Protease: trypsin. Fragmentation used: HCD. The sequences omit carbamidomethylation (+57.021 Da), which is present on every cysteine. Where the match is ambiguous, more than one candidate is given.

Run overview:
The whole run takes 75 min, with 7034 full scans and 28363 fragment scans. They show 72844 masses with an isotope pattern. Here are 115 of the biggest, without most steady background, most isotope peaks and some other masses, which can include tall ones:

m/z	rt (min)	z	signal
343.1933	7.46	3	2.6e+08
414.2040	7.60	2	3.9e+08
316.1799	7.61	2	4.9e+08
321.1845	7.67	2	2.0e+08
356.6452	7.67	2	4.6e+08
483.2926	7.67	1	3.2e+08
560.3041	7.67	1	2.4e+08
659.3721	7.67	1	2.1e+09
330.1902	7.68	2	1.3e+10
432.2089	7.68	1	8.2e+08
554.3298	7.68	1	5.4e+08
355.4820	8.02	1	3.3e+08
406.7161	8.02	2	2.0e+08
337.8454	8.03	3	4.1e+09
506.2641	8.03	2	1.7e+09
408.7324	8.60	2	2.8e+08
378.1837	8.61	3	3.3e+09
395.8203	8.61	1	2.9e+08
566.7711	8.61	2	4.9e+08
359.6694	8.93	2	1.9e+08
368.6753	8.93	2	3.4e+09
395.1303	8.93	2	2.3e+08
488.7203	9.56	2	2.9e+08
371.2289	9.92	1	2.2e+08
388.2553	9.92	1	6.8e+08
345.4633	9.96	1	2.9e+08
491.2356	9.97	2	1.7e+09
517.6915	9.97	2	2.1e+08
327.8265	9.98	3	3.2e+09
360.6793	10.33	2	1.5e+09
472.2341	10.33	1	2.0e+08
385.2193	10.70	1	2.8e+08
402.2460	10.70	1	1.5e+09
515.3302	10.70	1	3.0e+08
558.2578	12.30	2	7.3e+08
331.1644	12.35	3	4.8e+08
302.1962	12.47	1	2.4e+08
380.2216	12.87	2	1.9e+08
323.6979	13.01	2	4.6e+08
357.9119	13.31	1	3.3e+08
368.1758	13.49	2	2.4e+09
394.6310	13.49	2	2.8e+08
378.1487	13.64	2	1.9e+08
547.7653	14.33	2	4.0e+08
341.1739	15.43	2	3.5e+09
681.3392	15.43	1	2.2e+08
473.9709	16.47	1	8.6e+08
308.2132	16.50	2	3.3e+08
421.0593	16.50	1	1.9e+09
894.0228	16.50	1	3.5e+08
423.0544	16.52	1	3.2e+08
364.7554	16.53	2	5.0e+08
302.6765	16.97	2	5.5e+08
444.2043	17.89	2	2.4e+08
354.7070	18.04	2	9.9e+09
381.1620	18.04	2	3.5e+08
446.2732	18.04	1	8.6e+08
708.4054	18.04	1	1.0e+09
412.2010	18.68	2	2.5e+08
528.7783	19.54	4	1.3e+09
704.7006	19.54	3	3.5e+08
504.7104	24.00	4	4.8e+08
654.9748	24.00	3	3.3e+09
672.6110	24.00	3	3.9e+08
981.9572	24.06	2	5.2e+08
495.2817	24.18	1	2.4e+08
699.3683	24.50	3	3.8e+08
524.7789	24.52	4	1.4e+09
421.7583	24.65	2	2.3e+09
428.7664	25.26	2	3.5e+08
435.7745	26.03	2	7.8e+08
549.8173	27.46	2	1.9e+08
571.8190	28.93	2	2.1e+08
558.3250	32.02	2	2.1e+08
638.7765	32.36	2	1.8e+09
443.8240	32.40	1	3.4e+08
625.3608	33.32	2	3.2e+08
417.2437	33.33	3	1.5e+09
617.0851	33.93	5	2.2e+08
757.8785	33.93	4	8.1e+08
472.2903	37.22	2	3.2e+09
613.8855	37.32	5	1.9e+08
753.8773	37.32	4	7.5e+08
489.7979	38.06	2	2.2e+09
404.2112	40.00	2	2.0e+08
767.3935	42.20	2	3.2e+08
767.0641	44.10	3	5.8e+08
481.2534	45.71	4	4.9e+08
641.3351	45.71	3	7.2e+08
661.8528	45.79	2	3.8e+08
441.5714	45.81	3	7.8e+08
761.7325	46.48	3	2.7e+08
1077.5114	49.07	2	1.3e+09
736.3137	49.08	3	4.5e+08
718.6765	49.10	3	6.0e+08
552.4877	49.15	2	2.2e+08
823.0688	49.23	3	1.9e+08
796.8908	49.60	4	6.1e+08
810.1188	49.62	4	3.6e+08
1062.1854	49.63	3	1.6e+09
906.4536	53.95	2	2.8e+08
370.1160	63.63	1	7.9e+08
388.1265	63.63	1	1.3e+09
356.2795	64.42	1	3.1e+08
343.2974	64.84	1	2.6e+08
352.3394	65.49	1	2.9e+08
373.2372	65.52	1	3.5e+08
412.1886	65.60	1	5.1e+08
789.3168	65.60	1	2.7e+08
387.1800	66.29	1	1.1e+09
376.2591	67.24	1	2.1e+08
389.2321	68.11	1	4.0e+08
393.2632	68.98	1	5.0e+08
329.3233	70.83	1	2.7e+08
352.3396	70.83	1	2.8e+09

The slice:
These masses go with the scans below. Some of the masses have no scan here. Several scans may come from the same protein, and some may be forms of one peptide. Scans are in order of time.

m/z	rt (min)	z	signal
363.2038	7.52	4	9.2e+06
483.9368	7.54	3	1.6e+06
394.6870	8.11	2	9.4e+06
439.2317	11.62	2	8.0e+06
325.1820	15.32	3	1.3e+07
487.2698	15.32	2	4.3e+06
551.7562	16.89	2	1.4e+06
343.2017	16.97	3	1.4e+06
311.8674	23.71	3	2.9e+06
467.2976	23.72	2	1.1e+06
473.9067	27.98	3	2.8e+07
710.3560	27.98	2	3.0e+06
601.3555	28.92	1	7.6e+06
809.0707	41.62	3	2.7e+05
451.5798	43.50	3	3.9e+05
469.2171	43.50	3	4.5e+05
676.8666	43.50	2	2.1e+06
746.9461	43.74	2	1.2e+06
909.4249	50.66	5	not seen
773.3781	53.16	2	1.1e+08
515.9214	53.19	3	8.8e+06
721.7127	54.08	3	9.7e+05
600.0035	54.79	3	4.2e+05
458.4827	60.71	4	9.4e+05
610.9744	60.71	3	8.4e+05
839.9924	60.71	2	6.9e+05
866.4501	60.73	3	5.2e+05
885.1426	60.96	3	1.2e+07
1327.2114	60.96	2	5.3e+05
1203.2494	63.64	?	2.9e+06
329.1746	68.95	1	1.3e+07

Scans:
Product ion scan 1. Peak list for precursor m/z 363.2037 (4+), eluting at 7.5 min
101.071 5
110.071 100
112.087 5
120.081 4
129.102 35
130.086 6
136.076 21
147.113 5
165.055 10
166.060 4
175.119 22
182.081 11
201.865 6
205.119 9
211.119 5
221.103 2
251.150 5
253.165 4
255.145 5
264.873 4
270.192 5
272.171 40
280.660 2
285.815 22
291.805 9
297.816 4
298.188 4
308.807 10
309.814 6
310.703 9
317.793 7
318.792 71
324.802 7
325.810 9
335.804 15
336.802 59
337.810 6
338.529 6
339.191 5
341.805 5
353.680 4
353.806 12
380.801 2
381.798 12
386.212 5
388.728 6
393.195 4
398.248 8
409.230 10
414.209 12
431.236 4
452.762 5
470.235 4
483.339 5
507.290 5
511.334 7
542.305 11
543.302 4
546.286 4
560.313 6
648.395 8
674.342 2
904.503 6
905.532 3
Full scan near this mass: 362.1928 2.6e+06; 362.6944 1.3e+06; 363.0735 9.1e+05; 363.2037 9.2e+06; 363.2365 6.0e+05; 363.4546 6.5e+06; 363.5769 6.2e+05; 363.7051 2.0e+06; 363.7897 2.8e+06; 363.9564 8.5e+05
Ions assigned: y(1) 175.119, y(2) 272.171, y(3) 409.230, y(3)++ 205.119, y(4) 546.286, y(5) 674.342, y(7)++ 470.235, b(2) 270.192, b(3) 398.248, b(4) 511.334, b(5) 648.395, b(6)++ 388.728, b(7) 904.503, b(7)++ 452.762, y(2)-NH3 255.145, y(6)-NH3++ 393.195, b(2)-NH3 253.165, a(4) 483.339, imm. Q 101.071, imm. H 110.071, imm. R-NH3 112.087
Hits:
1. LRQLHQQHHPR (prob. 0.99)

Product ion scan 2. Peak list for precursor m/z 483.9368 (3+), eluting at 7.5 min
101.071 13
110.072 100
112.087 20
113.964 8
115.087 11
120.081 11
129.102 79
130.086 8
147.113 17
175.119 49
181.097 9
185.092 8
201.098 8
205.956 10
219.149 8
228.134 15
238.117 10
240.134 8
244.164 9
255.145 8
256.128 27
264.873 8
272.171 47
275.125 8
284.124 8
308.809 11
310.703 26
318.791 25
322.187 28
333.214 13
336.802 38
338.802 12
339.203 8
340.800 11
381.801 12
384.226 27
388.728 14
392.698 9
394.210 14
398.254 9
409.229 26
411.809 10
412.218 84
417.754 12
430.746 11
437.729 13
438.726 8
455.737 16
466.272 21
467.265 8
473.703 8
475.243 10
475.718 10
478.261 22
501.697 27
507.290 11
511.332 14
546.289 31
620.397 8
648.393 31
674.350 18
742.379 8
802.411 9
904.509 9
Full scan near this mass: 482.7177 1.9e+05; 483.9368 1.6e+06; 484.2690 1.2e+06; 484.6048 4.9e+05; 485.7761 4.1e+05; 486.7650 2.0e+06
Same neutral mass as scan 1, in a different charge state and at about the same time. The peaks in common include that scan's b(5), b(6)++, b(7), y(1), y(2), y(3), y(4) and y(5).
Ions assigned: y(1) 175.119, y(2) 272.171, y(3) 409.229, y(4) 546.289, y(5) 674.350, y(6) 802.411, y(9)+++ 394.210, b(3) 398.254, b(4) 511.332, b(5) 648.393, b(6)++ 388.728, b(7) 904.509, y(2)-NH3 255.145, a(5) 620.397, precursor-NH3+++ 478.261, imm. Q 101.071, imm. H 110.072, imm. R-NH3 112.087
Hits:
1. LRQLHQQHHPR (prob. 0.99)

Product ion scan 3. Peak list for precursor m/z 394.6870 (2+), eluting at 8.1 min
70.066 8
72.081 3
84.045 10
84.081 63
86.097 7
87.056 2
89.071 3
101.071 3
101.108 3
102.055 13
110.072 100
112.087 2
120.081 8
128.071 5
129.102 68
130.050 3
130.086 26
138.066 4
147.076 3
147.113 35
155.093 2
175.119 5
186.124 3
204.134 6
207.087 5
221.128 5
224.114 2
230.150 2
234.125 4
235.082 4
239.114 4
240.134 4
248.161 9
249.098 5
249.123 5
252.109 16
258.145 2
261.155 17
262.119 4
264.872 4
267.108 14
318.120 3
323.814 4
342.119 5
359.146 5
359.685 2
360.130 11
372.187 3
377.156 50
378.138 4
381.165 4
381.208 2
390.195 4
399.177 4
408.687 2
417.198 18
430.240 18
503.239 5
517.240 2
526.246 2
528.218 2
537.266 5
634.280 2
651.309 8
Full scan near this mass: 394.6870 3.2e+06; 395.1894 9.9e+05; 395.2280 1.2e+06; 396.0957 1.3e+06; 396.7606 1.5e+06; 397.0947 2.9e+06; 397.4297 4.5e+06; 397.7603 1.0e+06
Ions assigned: y(1) 147.113, y(2) 204.134, y(3) 261.155, y(4) 390.195, y(5) 537.266, y(6) 651.309, b(2) 252.109, b(3) 399.177, b(4) 528.218, y(1)-H2O 129.102, y(1)-NH3 130.086, y(2)-H2O 186.124, y(4)-H2O 372.187, y(6)-NH3 634.280, b(2)-NH3 235.082, b(3)-H2O 381.165, a(2) 224.114, imm. E-H2O 84.045, imm. K-NH3 84.081, imm. N 87.056, imm. K 101.108, imm. E 102.055, imm. H 110.072, imm. F 120.081
Hits:
1. HNFEGGK (prob. 0.99)

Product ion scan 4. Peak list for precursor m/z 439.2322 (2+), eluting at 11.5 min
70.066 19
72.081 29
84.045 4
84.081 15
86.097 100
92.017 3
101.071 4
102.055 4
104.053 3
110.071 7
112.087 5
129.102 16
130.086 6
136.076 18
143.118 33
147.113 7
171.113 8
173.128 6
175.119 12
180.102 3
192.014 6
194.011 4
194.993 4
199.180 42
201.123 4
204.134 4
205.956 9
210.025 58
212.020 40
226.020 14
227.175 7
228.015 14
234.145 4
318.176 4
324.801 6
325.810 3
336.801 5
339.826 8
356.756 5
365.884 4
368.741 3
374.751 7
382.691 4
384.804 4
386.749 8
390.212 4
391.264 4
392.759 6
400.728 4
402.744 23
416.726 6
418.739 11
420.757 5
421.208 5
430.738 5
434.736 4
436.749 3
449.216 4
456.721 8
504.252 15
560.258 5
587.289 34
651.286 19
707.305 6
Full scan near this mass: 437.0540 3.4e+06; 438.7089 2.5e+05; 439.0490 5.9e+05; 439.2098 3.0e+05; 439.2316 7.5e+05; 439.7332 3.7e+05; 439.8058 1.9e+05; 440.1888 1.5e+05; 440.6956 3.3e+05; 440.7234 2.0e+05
Ions assigned: y(1) 175.119, y(3) 390.212, y(4) 504.252, y(5) 651.286, y(6)++ 382.691, b(2) 227.175, y(5)-CH4SO 587.289, a(2) 199.180, imm. L/I 86.097, imm. M 104.053, imm. R-NH3 112.087
Hits:
1. LIM(ox)NTNR (prob. 0.99)

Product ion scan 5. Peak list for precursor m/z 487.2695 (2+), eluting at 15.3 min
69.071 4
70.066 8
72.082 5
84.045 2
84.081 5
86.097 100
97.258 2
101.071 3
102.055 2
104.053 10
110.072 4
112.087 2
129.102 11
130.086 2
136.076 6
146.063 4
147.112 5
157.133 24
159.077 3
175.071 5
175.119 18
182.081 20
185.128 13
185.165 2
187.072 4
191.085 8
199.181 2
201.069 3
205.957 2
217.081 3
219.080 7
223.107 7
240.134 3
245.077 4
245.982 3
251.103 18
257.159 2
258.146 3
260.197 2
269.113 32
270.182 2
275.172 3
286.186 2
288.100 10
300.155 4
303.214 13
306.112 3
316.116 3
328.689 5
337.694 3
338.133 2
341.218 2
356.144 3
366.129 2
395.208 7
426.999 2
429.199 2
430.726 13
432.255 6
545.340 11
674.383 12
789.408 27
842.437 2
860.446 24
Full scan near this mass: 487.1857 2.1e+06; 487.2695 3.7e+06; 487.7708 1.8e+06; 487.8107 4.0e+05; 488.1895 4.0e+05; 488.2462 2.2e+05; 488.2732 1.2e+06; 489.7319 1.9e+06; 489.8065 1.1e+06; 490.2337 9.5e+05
Ions assigned: y(1) 175.119, y(2) 303.214, y(3) 432.255, y(4) 545.340, y(5) 674.383, y(5)++ 337.694, y(6) 789.408, y(6)++ 395.208, y(7) 860.446, y(7)++ 430.726, b(2) 185.128, b(3) 300.155, b(4) 429.199, y(2)-NH3 286.186, y(5)-H2O++ 328.689, y(7)-H2O 842.437, a(2) 157.133, int(AD-CO) 159.077, int(AD) 187.072, int(DE-CO) 217.081, int(EK-H2O) 240.134, int(DE) 245.077, int(EK) 258.146, int(ADE) 316.116, imm. E-H2O 84.045, imm. K-NH3 84.081, imm. L/I 86.097, imm. E 102.055, imm. R-NH3 112.087
Hits:
1. IADELEKR (prob. 0.99)

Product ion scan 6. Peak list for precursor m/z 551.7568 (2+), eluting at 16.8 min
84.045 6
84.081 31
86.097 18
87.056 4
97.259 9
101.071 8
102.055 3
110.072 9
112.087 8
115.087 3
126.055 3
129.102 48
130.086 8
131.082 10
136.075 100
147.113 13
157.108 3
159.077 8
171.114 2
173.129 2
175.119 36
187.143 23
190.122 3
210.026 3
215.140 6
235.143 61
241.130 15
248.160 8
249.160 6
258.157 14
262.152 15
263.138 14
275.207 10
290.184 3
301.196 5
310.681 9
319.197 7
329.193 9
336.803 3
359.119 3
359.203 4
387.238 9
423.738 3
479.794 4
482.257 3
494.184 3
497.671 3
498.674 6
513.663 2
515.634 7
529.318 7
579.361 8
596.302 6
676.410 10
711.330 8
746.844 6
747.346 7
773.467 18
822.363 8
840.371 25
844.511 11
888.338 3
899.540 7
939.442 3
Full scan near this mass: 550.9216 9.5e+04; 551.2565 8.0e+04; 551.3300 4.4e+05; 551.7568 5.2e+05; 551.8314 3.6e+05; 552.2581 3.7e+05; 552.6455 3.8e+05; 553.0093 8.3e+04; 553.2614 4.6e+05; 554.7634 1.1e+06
Ions assigned: y(1) 147.113, y(3) 319.197, y(4) 482.257, y(5) 596.302, y(6) 711.330, y(7) 840.371, y(8) 939.442, b(2) 263.138, y(1)-H2O 129.102, y(1)-NH3 130.086, y(7)-H2O 822.363, a(2) 235.143, int(EDN) 359.119, int(DNYT) 494.184, imm. E-H2O 84.045, imm. K-NH3 84.081, imm. N 87.056, imm. E 102.055, imm. Y 136.075
Hits:
1. YVEDNYTAK (prob. 0.98)

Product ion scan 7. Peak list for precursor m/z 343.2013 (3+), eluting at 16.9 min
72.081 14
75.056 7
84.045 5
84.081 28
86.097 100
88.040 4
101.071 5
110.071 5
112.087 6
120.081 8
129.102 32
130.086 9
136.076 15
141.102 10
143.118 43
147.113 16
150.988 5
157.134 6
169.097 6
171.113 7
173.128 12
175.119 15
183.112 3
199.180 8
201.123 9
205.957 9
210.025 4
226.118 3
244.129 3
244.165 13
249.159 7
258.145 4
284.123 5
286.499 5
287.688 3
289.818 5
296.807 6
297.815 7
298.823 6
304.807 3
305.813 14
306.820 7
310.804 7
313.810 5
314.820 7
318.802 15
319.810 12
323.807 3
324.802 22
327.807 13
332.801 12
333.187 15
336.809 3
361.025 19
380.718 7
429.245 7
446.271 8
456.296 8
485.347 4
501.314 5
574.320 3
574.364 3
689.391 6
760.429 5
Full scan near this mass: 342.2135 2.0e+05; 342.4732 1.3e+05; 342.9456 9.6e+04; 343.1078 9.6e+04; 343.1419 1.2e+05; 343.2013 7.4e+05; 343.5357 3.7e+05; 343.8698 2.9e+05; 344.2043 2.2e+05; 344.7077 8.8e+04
Ions assigned: y(1) 175.119, y(3) 333.187, y(4) 446.271, y(5) 574.364, y(5)++ 287.688, y(6) 689.391, y(7) 760.429, y(7)++ 380.718, y(8)++ 429.245, y(8)+++ 286.499, b(2) 171.113, a(2) 143.118, int(PAD) 284.123, imm. K-NH3 84.081, imm. L/I 86.097, imm. D 88.040, imm. R-NH3 112.087
Hits:
1. GIPADKISAR (prob. 0.99)

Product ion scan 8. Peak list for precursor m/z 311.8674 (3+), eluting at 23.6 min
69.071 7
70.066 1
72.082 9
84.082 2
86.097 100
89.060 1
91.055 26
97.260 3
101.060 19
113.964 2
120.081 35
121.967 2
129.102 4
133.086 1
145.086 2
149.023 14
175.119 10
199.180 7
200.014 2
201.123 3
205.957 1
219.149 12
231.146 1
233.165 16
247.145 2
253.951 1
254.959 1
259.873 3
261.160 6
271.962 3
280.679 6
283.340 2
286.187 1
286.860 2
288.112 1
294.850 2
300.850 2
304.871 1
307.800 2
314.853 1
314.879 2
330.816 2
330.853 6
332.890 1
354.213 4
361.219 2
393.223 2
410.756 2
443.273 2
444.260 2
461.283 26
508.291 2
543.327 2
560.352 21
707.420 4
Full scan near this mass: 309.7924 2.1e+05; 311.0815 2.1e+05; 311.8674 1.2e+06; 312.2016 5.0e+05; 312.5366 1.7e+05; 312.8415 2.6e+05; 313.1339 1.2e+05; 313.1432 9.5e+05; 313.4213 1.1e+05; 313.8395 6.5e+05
Ions assigned: y(1) 175.119, y(4) 461.283, y(4)++ 231.146, y(5) 560.352, y(5)++ 280.679, y(6) 707.420, y(6)++ 354.213, y(7)++ 410.756, y(2)-NH3 286.187, y(4)-H2O 443.273, y(4)-NH3 444.260, y(5)-NH3 543.327, a(2) 199.180, int(FV-CO) 219.149, int(LF-CO) 233.165, int(FV) 247.145, int(LF) 261.160, imm. V 72.082, imm. K-NH3 84.082, imm. L/I 86.097, imm. F 120.081
Hits:
1. ILFVGTKR (prob. 0.99)

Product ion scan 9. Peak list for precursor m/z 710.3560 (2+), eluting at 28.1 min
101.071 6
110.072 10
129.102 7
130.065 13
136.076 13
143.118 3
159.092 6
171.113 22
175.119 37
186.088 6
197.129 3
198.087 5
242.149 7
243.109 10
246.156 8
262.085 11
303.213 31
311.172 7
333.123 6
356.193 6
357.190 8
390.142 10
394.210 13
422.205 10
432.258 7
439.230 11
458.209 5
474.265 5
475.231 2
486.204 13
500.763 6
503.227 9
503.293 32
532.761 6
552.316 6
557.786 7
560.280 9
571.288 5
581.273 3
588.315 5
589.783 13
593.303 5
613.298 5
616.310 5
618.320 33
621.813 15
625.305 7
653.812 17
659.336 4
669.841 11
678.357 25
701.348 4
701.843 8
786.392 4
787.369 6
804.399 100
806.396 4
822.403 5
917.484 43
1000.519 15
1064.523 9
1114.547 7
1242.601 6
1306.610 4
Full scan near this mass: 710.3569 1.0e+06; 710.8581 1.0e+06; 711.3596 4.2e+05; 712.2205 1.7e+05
Ions assigned: y(1) 175.119, y(2) 303.213, y(3) 432.258, y(4) 503.293, y(5) 618.320, y(6) 804.399, y(7) 917.484, y(8) 1064.523, y(8)++ 532.761, y(9)++ 589.783, y(10)++ 625.305, y(11) 1306.610, y(11)++ 653.812, b(2) 171.113, b(3) 242.149, b(4) 356.193, b(5) 503.227, b(6) 616.310, y(6)-H2O 786.392, y(6)-NH3 787.369, y(8)-CH4SO 1000.519, y(8)-CH4SO++ 500.763, y(9)-CH4SO++ 557.786, y(9)-NH3++ 581.273, y(10)-CH4SO++ 593.303, y(11)-CH4SO++ 621.813, b(5)-CH4SO 439.230, b(5)-NH3 486.204, b(6)-CH4SO 552.316, a(2) 143.118, a(5) 475.231, a(6) 588.315, precursor-CH4SO++ 678.357, precursor-H2O++ 701.348, precursor-NH3++ 701.843, int(AN) 186.088, int(GAN) 243.109, int(NM(ox)) 262.085, int(ANM(ox)) 333.123, int(GANM(ox)) 390.142, imm. W 159.092
Hits:
1. IGANM(ox)IWDAEKR (prob. 0.99)

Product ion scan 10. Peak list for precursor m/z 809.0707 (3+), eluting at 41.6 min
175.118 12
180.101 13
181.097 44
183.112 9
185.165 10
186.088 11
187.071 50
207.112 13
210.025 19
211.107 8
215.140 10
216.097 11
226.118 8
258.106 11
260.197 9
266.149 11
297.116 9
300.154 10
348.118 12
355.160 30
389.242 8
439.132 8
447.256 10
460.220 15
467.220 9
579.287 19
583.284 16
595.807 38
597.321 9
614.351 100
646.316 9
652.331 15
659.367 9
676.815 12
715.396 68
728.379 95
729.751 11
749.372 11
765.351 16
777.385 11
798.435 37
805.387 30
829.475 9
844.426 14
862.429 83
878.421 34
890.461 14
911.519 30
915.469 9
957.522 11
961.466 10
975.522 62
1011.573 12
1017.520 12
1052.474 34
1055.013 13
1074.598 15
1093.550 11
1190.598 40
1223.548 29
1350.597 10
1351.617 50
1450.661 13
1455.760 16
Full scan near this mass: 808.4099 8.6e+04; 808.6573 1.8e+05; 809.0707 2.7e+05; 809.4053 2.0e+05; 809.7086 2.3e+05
Ions assigned: y(2) 260.197, y(5) 614.351, y(6) 715.396, y(7) 862.429, y(8) 975.522, y(9) 1074.598, b(2) 187.071, b(3) 300.154, b(7) 765.351, b(8) 878.421, b(11) 1223.548, b(12) 1351.617, b(13) 1450.661, y(5)-NH3 597.321, y(7)-CH4SO 798.435, y(7)-H2O 844.426, y(8)-CH4SO 911.519, y(8)-H2O 957.522, y(15)-H2O++ 890.461, y(18)-NH3++ 1055.013, b(9)-H2O 961.466, int(IT) 215.140, int(EQ) 258.106, int(PEQ) 355.160, int(HITD) 467.220
Hits:
1. DALN(deam)NVHITDEQVLM(ox)TPEQLK (prob. 0.50)
2. DALNN(deam)VHITDEQVLM(ox)TPEQLK (prob. 0.45)

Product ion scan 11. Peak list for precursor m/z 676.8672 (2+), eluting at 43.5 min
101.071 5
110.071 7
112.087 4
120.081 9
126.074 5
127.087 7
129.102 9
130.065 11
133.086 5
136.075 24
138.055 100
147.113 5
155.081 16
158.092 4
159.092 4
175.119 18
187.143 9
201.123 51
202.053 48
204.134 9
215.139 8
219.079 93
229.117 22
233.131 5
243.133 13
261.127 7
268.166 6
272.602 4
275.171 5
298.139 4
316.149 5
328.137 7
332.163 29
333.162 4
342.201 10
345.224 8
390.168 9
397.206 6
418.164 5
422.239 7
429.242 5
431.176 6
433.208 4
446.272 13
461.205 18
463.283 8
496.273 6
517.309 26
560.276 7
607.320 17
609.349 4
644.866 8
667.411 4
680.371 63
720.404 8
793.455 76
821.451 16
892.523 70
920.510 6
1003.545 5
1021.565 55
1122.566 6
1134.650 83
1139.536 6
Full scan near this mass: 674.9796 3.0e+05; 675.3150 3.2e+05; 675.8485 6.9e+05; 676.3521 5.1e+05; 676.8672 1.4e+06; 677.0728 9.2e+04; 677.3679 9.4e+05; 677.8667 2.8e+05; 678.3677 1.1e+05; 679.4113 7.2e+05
Ions assigned: y(1) 175.119, y(3) 345.224, y(4) 446.272, y(5) 517.309, y(6) 680.371, y(7) 793.455, y(8) 892.523, y(9) 1021.565, y(10) 1134.650, b(2) 219.079, b(3) 332.163, b(4) 461.205, b(5) 560.276, y(1)-NH3 158.092, y(4)-NH3 429.242, b(2)-CH4SO 155.081, b(3)-CH4SO 268.166, b(4)-CH4SO 397.206, b(5)-CH4SO 496.273, a(4) 433.208, precursor-CH4SO++ 644.866, int(EV-CO) 201.123, int(LE-CO) 215.139, int(EV) 229.117, int(M(ox)L-CO) 233.131, int(LE) 243.133, int(M(ox)L) 261.127, int(LEV) 342.201, int(M(ox)LE) 390.168, imm. R-NH3 112.087, imm. Y 136.075
Hits:
1. AM(ox)LEVLYATGLR (prob. 0.99)

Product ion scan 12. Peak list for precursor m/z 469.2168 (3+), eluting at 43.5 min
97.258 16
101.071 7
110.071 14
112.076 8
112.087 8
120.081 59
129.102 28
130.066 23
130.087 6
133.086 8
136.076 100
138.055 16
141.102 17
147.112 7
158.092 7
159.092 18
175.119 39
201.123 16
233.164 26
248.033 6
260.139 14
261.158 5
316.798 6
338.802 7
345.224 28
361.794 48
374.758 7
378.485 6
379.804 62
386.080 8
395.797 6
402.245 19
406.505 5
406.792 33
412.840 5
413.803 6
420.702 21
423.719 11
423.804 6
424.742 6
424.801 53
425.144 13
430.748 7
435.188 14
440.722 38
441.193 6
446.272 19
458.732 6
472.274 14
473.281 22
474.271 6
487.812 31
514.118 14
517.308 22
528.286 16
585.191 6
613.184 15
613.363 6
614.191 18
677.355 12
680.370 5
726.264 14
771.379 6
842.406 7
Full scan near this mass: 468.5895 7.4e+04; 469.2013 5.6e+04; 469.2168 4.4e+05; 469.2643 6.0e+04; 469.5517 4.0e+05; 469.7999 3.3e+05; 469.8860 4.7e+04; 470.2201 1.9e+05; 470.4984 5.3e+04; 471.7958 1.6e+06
Against scan 11, this peptide measures about 52.91 Da heavier. The peaks in common include scan 11's y(1), y(3), y(4), y(5) and y(6). Moved by the same mass: that scan's b(4) to 514.118, b(5) to 613.184.
Ions assigned: y(1) 175.119, y(3) 345.224, y(4) 446.272, y(5) 517.308, y(6) 680.370, b(4) 514.118, b(5) 613.184, b(6) 726.264, y(1)-NH3 158.092, a(5) 585.191, imm. R-NH3 112.087, imm. Y 136.076
Hits:
1. AM(ox)LEVLYATGLR plus an iron(III) ion in place of three protons (+52.911 Da), site not determined (prob. 0.90)

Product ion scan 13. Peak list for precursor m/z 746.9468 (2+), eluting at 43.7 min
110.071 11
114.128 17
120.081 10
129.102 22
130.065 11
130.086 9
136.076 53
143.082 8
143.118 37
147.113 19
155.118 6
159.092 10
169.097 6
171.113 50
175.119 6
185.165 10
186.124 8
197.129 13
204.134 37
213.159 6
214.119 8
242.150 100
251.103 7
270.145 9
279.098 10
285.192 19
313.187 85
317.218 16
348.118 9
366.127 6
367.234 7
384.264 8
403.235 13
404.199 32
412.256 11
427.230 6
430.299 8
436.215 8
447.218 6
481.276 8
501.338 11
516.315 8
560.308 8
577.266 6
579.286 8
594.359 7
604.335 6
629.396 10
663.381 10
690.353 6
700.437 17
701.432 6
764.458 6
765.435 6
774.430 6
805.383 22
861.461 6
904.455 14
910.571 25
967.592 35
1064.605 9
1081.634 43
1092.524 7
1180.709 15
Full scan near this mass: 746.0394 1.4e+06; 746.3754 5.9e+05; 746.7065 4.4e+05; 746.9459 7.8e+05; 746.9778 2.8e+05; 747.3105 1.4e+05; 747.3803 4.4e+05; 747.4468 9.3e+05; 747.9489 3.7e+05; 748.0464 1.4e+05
Ions assigned: y(1) 147.113, y(2) 204.134, y(3) 317.218, y(4) 430.299, y(5) 501.338, y(6) 629.396, y(7) 700.437, y(9) 910.571, y(10) 967.592, y(11) 1081.634, y(12) 1180.709, b(2) 171.113, b(3) 242.150, b(4) 313.187, b(5) 412.256, y(1)-H2O 129.102, y(1)-NH3 130.086, y(2)-H2O 186.124, y(11)-NH3 1064.605, a(2) 143.118, a(4) 285.192, int(AA) 143.082, int(VN) 214.119, int(PIAQA) 481.276, int(PIAQAI) 594.359
Hits:
1. AVAAVNGPIAQAILGK (prob. 0.99)

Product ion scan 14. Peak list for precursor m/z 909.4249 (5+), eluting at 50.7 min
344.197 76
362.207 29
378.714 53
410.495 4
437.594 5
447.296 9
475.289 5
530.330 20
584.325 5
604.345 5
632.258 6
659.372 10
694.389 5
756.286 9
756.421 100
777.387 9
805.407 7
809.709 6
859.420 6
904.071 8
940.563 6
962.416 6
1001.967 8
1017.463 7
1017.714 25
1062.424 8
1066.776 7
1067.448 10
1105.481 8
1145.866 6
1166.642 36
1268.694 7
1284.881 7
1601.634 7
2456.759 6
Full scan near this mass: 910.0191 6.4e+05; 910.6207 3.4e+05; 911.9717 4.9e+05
Ions assigned: y(4) 530.330, y(5) 659.372, y(6) 756.421, y(6)++ 378.714, y(8) 940.563, y(10) 1166.642, y(30)+++ 1145.866, b(3) 362.207, b(4) 475.289, b(3)-H2O 344.197, b(19)-NH3++ 1105.481, a(4) 447.296, int(PTCCL) 632.258
Hits:
1. FTLLPTCCLGNCDKGPNMM(ox)IDEDTHSHLTPEAIPELLER as its M+2 isotope (prob. 0.30)
2. FTLLPTCCLGNCDKGPNM(ox)MIDEDTHSHLTPEAIPELLER as its M+2 isotope (prob. 0.25)

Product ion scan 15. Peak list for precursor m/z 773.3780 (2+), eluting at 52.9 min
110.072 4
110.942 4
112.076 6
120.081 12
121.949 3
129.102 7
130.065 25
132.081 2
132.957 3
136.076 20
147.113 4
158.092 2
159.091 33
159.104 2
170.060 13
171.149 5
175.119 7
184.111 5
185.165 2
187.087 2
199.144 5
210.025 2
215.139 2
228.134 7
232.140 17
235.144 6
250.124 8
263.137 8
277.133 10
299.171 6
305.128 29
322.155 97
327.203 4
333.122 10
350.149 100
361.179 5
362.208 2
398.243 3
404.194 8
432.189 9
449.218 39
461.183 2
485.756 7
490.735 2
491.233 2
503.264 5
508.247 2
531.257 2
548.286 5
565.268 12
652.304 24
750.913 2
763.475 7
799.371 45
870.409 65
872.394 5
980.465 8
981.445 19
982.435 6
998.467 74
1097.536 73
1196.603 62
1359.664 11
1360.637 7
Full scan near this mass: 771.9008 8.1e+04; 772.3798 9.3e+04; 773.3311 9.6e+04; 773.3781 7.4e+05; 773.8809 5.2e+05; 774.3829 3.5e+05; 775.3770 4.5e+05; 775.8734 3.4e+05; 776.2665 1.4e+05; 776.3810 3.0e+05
Ions assigned: y(1) 175.119, y(2) 232.140, y(3) 361.179, y(4) 508.247, y(5) 565.268, y(6) 652.304, y(7) 799.371, y(8) 870.409, y(9) 998.467, y(10) 1097.536, y(11) 1196.603, y(12) 1359.664, b(2) 350.149, b(3) 449.218, b(4) 548.286, y(1)-NH3 158.092, y(9)-H2O 980.465, y(9)-NH3 981.445, y(9)-H2O++ 490.735, a(2) 322.155, int(VV-CO) 171.149, int(VV) 199.144, int(VQ) 228.134, int(YV-CO) 235.144, int(YV) 263.137, int(VQA) 299.171, int(VVQ) 327.203, int(YVV) 362.208, imm. F 120.081, imm. Y 136.076, imm. W 159.091
Hits:
1. WYVVQAFSGFEGR (prob. 0.99)

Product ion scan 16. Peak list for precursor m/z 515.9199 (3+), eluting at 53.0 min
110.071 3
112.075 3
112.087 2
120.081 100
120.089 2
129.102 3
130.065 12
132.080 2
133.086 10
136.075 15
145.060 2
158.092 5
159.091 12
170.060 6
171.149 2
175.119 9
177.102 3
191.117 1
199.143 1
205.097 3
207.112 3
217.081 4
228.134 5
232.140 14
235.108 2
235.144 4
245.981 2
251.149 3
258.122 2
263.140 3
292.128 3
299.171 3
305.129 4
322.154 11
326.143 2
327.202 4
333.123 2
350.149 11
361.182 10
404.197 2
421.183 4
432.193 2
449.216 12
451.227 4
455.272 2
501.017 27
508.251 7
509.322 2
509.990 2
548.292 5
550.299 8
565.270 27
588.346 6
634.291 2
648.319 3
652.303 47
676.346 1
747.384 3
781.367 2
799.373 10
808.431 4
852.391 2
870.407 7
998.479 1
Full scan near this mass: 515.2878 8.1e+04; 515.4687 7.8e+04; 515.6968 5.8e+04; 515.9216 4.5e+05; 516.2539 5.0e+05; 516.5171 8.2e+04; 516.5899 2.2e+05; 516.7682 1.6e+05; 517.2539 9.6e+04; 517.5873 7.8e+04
Same neutral mass as scan 15, at another charge and at about the same time. Shared peaks include scan 15's y(2), y(3), y(4), y(5), y(6), y(7), y(8) and y(9).
Ions assigned: y(1) 175.119, y(2) 232.140, y(3) 361.182, y(4) 508.251, y(5) 565.270, y(6) 652.303, y(7) 799.373, y(8) 870.407, y(9) 998.479, b(2) 350.149, b(3) 449.216, b(4) 548.292, b(5) 676.346, b(6) 747.384, y(1)-NH3 158.092, y(6)-H2O 634.291, y(7)-H2O 781.367, y(8)-H2O 852.391, a(2) 322.154, int(SG) 145.060, int(VV-CO) 171.149, int(GF-CO) 177.102, int(VV) 199.143, int(GF) 205.097, int(FS-CO) 207.112, int(VQ) 228.134, int(FS) 235.108, int(YV-CO) 235.144, int(YV) 263.140, int(FSG) 292.128, int(VQA) 299.171, int(VVQ) 327.202, imm. R-NH3 112.087, imm. F 120.081, imm. Y 136.075, imm. W 159.091
Hits:
1. WYVVQAFSGFEGR (prob. 0.99)

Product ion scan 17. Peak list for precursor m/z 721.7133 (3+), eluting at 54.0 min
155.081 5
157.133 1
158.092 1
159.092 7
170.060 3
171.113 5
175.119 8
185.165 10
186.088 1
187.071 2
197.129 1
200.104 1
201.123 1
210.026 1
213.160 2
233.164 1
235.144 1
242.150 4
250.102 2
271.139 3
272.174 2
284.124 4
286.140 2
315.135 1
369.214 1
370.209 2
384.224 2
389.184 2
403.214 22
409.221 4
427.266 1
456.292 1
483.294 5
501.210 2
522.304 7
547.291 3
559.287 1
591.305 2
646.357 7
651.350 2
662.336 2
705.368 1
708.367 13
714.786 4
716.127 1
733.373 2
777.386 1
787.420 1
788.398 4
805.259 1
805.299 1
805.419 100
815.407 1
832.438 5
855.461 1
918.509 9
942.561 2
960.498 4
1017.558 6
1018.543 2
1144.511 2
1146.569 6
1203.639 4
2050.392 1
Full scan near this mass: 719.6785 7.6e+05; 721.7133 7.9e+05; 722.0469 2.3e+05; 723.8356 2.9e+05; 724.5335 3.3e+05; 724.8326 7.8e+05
Ions assigned: -
Hits: none found

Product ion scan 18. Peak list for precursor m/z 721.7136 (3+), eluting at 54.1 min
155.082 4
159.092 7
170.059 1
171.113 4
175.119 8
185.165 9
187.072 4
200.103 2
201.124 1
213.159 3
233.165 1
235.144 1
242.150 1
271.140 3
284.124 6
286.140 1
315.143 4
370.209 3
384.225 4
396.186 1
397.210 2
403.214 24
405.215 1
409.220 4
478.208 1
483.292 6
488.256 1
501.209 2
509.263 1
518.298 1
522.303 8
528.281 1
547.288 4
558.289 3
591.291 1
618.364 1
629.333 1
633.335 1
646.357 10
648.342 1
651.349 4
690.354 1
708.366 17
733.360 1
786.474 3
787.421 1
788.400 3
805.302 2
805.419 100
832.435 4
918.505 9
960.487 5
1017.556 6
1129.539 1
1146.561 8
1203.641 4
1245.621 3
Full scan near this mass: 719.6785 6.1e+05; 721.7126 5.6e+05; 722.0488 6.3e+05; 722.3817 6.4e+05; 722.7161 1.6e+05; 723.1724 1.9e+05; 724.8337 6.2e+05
Ions assigned: -
Hits: unassigned

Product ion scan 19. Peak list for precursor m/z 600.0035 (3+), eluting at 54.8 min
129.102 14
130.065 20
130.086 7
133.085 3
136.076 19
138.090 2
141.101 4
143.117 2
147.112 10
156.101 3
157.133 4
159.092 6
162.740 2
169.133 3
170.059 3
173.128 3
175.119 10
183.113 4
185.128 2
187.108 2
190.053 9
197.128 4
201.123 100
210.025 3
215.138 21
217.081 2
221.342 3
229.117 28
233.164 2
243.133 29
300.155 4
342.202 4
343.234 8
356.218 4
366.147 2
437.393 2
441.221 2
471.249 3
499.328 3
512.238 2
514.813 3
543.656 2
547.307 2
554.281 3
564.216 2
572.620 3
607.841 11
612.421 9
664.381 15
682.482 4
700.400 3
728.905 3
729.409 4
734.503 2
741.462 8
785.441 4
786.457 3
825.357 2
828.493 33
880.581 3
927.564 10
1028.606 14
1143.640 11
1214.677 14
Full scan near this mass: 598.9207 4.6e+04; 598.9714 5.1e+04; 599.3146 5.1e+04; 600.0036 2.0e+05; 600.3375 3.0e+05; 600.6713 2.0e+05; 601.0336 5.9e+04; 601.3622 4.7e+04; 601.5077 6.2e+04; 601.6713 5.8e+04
Ions assigned: y(1) 147.112, y(3) 343.234, y(4) 499.328, y(5) 612.421, y(6) 741.462, y(7) 828.493, y(8) 927.564, y(9) 1028.606, y(9)++ 514.813, y(10) 1143.640, y(11) 1214.677, y(11)++ 607.841, y(12)++ 664.381, y(13)++ 728.905, y(14)++ 785.441, b(2) 229.117, b(3) 342.202, b(4) 471.249, y(1)-H2O 129.102, y(1)-NH3 130.086, a(2) 201.123, int(LA-CO) 157.133, int(PV-CO) 169.133, int(LA) 185.128, int(VS) 187.108, int(PV) 197.128, int(LE-CO) 215.138, int(DT) 217.081, int(LE) 243.133, int(LAD) 300.155, int(ILE) 356.218, y(13)++ iso1 729.409
Hits:
1. DILELADTVSELRPVK (prob. 0.99)

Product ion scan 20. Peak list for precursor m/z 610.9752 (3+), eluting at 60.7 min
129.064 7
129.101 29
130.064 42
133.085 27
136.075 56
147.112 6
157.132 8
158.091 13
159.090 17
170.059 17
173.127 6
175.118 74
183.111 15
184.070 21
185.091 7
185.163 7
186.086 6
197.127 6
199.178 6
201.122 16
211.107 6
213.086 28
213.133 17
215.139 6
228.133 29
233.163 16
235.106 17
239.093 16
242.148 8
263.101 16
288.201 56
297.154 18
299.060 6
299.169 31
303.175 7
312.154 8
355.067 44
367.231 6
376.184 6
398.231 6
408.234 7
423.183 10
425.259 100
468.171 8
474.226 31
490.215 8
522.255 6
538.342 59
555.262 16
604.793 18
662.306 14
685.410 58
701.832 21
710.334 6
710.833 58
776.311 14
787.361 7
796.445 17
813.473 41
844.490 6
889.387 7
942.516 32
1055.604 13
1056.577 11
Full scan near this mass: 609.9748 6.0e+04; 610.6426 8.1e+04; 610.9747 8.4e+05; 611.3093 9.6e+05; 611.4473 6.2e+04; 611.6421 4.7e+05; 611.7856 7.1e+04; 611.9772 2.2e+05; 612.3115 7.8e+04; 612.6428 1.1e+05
Ions assigned: y(1) 175.118, y(2) 288.201, y(3) 425.259, y(3)++ 213.133, y(4) 538.342, y(5) 685.410, y(6) 813.473, y(7) 942.516, y(11)++ 710.334, b(2) 228.133, b(3) 299.169, b(7) 776.311, b(8) 889.387, y(1)-NH3 158.091, y(3)-NH3 408.234, y(6)-NH3 796.445, b(2)-NH3 211.107, int(NA) 186.086
Hits:
1. LNALPDVLEQFIHLR + an iron(III) ion in place of three protons (+52.911 Da) (site open) (prob. 0.90)

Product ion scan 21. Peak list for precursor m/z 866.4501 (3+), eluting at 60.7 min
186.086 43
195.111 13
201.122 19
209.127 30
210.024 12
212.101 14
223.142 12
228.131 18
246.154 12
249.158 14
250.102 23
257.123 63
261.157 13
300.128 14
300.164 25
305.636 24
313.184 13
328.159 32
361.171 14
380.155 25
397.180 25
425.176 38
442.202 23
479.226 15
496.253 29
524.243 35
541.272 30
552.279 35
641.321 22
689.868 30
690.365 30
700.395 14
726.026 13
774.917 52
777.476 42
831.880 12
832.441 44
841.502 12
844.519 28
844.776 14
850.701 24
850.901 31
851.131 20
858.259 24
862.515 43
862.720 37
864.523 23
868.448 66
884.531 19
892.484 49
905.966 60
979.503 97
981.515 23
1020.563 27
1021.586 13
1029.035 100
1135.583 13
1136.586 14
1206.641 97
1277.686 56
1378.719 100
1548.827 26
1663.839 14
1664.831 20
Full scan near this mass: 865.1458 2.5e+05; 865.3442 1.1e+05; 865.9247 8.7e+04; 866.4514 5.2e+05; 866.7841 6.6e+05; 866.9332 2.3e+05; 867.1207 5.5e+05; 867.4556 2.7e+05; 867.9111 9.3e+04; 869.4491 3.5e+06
Ions assigned: y(2) 246.154, y(8) 892.484, y(9) 1020.563, y(11) 1206.641, y(12) 1277.686, y(13) 1378.719, y(13)++ 689.868, y(15) 1548.827, y(15)++ 774.917, y(16) 1663.839, y(16)++ 832.441, y(17)++ 905.966, y(18)++ 979.503, y(19)++ 1029.035, b(6) 541.272, b(6)-NH3 524.243, int(NA) 186.086, int(NI) 228.131, int(NAN) 300.128, y(13)++ iso1 690.365, y(16) iso1 1664.831
Hits:
1. AGNANIVFFDGITAGEKDFSALIAR (prob. 0.99)

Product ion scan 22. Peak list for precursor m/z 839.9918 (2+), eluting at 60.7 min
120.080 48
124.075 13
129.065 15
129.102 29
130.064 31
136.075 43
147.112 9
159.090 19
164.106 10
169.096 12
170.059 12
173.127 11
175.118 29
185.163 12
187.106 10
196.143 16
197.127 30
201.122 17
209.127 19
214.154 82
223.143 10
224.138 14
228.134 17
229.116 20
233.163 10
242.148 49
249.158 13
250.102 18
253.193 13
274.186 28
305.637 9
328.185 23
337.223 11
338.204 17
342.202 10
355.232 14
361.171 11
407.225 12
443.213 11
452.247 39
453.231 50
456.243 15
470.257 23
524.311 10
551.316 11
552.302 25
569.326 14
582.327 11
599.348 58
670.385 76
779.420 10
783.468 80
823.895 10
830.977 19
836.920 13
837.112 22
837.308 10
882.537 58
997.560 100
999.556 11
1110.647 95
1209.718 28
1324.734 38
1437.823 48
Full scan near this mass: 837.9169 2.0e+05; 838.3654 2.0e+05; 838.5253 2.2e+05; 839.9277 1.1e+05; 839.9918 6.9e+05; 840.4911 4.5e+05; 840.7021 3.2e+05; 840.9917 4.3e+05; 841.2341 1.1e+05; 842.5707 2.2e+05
Ions assigned: y(1) 175.118, y(2) 274.186, y(5) 599.348, y(6) 670.385, y(7) 783.468, y(8) 882.537, y(9) 997.560, y(10) 1110.647, y(11) 1209.718, y(12) 1324.734, y(13) 1437.823, b(2) 242.148, b(3) 355.232, b(4) 470.257, b(5) 569.326, y(5)-NH3 582.327, b(2)-H2O 224.138, b(3)-H2O 337.223, b(3)-NH3 338.204, b(4)-H2O 452.247, b(4)-NH3 453.231, b(5)-H2O 551.316, b(5)-NH3 552.302, b(7)-H2O 779.420, a(2) 214.154, precursor-H2O++ 830.977, int(AP) 169.096, int(PV) 197.127, int(LD-CO) 201.122, int(LD) 229.116, int(LDV) 328.185, int(ILD) 342.202, int(DVID) 443.213
Hits:
1. QILDVIDVIAPVEVR (prob. 0.99)

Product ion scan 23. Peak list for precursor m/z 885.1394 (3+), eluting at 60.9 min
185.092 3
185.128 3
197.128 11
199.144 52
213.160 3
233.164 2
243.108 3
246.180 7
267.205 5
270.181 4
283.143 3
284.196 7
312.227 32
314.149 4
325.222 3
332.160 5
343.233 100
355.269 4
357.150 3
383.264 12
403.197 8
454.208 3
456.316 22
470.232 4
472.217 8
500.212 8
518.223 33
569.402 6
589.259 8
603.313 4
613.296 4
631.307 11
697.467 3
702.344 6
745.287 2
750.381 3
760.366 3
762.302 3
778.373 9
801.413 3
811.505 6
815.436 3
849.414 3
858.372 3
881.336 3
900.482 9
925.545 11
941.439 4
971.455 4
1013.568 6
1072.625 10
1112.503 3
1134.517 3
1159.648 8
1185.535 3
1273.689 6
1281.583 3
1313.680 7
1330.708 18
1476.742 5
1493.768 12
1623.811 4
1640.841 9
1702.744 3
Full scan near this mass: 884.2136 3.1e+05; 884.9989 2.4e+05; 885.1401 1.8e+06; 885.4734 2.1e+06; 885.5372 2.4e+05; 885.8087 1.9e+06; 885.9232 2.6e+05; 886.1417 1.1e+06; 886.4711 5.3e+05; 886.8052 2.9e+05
Ions assigned: y(2) 246.180, y(3) 343.233, y(4) 456.316, y(5) 569.402, y(6) 697.467, y(7) 811.505, y(8) 925.545, y(9) 1072.625, y(10) 1159.648, y(11) 1273.689, y(12) 1330.708, y(13) 1493.768, y(14) 1640.841, b(2) 199.144, b(3) 312.227, b(4) 383.264, b(9) 900.482, b(10) 1013.568, y(3)-H2O 325.222, y(12)-NH3 1313.680, y(14)-NH3 1623.811, b(14)-H2O 1476.742, a(4) 355.269, int(PS) 185.092, int(IA) 185.128, int(PV) 197.128, int(VI) 213.160, int(NQ) 243.108, int(VIA) 284.196, int(PSF-H2O) 314.149, int(PSF) 332.160, int(NNQ) 357.150, int(APSF) 403.197, int(NNQL) 470.232, int(PSFAD) 518.223, int(PSFADI) 631.307
Hits:
1. VVIAPSFADIFYGNSFNNQLLPVK (prob. 0.99)

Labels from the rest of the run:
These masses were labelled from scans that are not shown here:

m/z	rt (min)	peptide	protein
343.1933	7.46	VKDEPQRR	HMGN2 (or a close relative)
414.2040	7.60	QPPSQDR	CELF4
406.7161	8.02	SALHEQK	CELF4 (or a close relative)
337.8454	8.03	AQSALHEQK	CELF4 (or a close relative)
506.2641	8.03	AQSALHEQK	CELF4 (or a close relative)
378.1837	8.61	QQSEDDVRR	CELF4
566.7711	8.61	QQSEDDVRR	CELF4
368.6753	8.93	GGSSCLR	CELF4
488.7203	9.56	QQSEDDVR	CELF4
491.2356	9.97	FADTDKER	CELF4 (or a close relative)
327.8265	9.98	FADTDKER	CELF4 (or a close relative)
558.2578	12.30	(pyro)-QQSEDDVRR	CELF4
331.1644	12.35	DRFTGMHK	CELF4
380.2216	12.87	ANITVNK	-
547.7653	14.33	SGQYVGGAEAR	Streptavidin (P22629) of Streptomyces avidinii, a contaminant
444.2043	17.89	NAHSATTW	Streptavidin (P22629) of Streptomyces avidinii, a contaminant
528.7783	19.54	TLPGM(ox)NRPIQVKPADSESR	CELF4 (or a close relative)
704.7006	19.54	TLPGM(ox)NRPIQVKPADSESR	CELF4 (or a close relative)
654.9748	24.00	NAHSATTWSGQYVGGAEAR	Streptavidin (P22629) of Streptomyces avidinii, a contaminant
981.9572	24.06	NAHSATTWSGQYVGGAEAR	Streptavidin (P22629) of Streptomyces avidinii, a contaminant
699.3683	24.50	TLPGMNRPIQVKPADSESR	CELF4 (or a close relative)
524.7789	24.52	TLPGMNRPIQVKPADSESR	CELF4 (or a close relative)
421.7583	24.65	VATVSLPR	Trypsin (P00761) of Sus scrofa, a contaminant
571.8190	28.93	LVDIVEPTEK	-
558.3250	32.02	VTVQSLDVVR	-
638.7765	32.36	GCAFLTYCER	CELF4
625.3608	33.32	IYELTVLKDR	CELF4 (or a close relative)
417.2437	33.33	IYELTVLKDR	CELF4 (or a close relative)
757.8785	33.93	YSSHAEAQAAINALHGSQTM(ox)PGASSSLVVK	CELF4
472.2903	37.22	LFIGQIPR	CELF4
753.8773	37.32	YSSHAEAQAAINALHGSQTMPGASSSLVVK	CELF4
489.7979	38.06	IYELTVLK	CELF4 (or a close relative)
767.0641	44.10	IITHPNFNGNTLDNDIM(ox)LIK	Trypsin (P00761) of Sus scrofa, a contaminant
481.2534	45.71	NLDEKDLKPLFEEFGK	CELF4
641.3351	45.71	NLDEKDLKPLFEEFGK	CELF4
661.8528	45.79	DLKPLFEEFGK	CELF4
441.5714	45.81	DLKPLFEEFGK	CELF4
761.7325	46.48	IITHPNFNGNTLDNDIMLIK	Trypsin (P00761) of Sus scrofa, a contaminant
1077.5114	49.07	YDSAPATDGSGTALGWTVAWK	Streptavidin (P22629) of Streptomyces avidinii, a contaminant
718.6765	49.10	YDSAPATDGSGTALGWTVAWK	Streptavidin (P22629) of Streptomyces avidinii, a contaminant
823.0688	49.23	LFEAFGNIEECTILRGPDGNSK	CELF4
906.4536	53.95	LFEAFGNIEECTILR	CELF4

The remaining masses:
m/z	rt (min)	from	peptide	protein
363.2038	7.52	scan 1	LRQLHQQHHPR	-
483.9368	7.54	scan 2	LRQLHQQHHPR	-
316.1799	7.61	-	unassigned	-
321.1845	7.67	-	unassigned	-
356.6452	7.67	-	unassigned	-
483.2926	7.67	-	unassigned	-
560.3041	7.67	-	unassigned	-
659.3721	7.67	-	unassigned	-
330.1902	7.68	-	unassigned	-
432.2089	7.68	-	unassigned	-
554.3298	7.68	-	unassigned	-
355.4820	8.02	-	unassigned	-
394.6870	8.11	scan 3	HNFEGGK	-
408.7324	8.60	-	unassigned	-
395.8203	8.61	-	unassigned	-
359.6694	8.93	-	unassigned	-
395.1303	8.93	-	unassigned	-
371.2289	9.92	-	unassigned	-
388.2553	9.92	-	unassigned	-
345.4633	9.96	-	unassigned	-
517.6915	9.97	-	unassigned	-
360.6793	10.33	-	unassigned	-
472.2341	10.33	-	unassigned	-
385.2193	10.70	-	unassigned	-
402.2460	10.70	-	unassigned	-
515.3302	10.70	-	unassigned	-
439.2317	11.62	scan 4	LIM(ox)NTNR	-
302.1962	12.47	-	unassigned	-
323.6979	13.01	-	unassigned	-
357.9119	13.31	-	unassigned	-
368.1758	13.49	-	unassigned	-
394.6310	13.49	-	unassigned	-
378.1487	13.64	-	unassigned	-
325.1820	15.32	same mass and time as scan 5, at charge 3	IADELEKR	-
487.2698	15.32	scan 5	IADELEKR	-
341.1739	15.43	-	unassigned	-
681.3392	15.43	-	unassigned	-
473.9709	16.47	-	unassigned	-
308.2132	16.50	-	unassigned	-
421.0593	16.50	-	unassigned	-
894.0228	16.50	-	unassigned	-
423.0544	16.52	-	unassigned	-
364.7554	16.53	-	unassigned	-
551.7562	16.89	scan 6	YVEDNYTAK	-
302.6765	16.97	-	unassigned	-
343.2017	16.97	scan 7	GIPADKISAR	-
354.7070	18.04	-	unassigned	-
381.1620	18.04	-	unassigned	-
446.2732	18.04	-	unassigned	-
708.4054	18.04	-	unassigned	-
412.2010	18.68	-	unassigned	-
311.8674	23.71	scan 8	ILFVGTKR	-
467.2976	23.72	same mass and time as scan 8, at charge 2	ILFVGTKR	-
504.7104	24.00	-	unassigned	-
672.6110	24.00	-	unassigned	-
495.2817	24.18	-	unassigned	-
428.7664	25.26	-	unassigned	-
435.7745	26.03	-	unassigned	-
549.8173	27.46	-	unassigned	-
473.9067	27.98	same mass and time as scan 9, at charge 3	IGANM(ox)IWDAEKR	-
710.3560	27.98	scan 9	IGANM(ox)IWDAEKR	-
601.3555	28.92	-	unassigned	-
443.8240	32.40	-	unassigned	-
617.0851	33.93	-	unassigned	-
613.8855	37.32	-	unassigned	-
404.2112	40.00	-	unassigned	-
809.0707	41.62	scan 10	DALN(deam)NVHITDEQVLM(ox)TPEQLK (site uncertain)	-
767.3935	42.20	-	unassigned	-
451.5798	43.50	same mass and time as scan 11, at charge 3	AM(ox)LEVLYATGLR	-
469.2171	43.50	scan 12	AM(ox)LEVLYATGLR plus an iron(III) ion in place of three protons (+52.911 Da), site not determined	-
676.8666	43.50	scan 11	AM(ox)LEVLYATGLR	-
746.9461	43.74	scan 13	AVAAVNGPIAQAILGK	-
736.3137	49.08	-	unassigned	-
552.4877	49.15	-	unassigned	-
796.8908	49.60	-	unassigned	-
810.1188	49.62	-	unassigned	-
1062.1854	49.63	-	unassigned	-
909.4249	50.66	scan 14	FTLLPTCCLGNCDKGPNMM(ox)IDEDTHSHLTPEAIPELLER as its M+2 isotope (only a guess)	-
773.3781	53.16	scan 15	WYVVQAFSGFEGR	-
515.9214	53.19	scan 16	WYVVQAFSGFEGR	-
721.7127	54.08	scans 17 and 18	unassigned	-
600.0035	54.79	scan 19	DILELADTVSELRPVK	-
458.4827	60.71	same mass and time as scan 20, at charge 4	LNALPDVLEQFIHLR and an iron(III) ion in place of three protons (+52.911 Da), position not fixed by the fragments	-
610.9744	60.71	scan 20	LNALPDVLEQFIHLR, carrying an iron(III) ion in place of three protons (+52.911 Da) at an undetermined site	-
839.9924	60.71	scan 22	QILDVIDVIAPVEVR	-
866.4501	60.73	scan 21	AGNANIVFFDGITAGEKDFSALIAR	-
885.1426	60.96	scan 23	VVIAPSFADIFYGNSFNNQLLPVK	-
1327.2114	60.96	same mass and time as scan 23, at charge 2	VVIAPSFADIFYGNSFNNQLLPVK	-
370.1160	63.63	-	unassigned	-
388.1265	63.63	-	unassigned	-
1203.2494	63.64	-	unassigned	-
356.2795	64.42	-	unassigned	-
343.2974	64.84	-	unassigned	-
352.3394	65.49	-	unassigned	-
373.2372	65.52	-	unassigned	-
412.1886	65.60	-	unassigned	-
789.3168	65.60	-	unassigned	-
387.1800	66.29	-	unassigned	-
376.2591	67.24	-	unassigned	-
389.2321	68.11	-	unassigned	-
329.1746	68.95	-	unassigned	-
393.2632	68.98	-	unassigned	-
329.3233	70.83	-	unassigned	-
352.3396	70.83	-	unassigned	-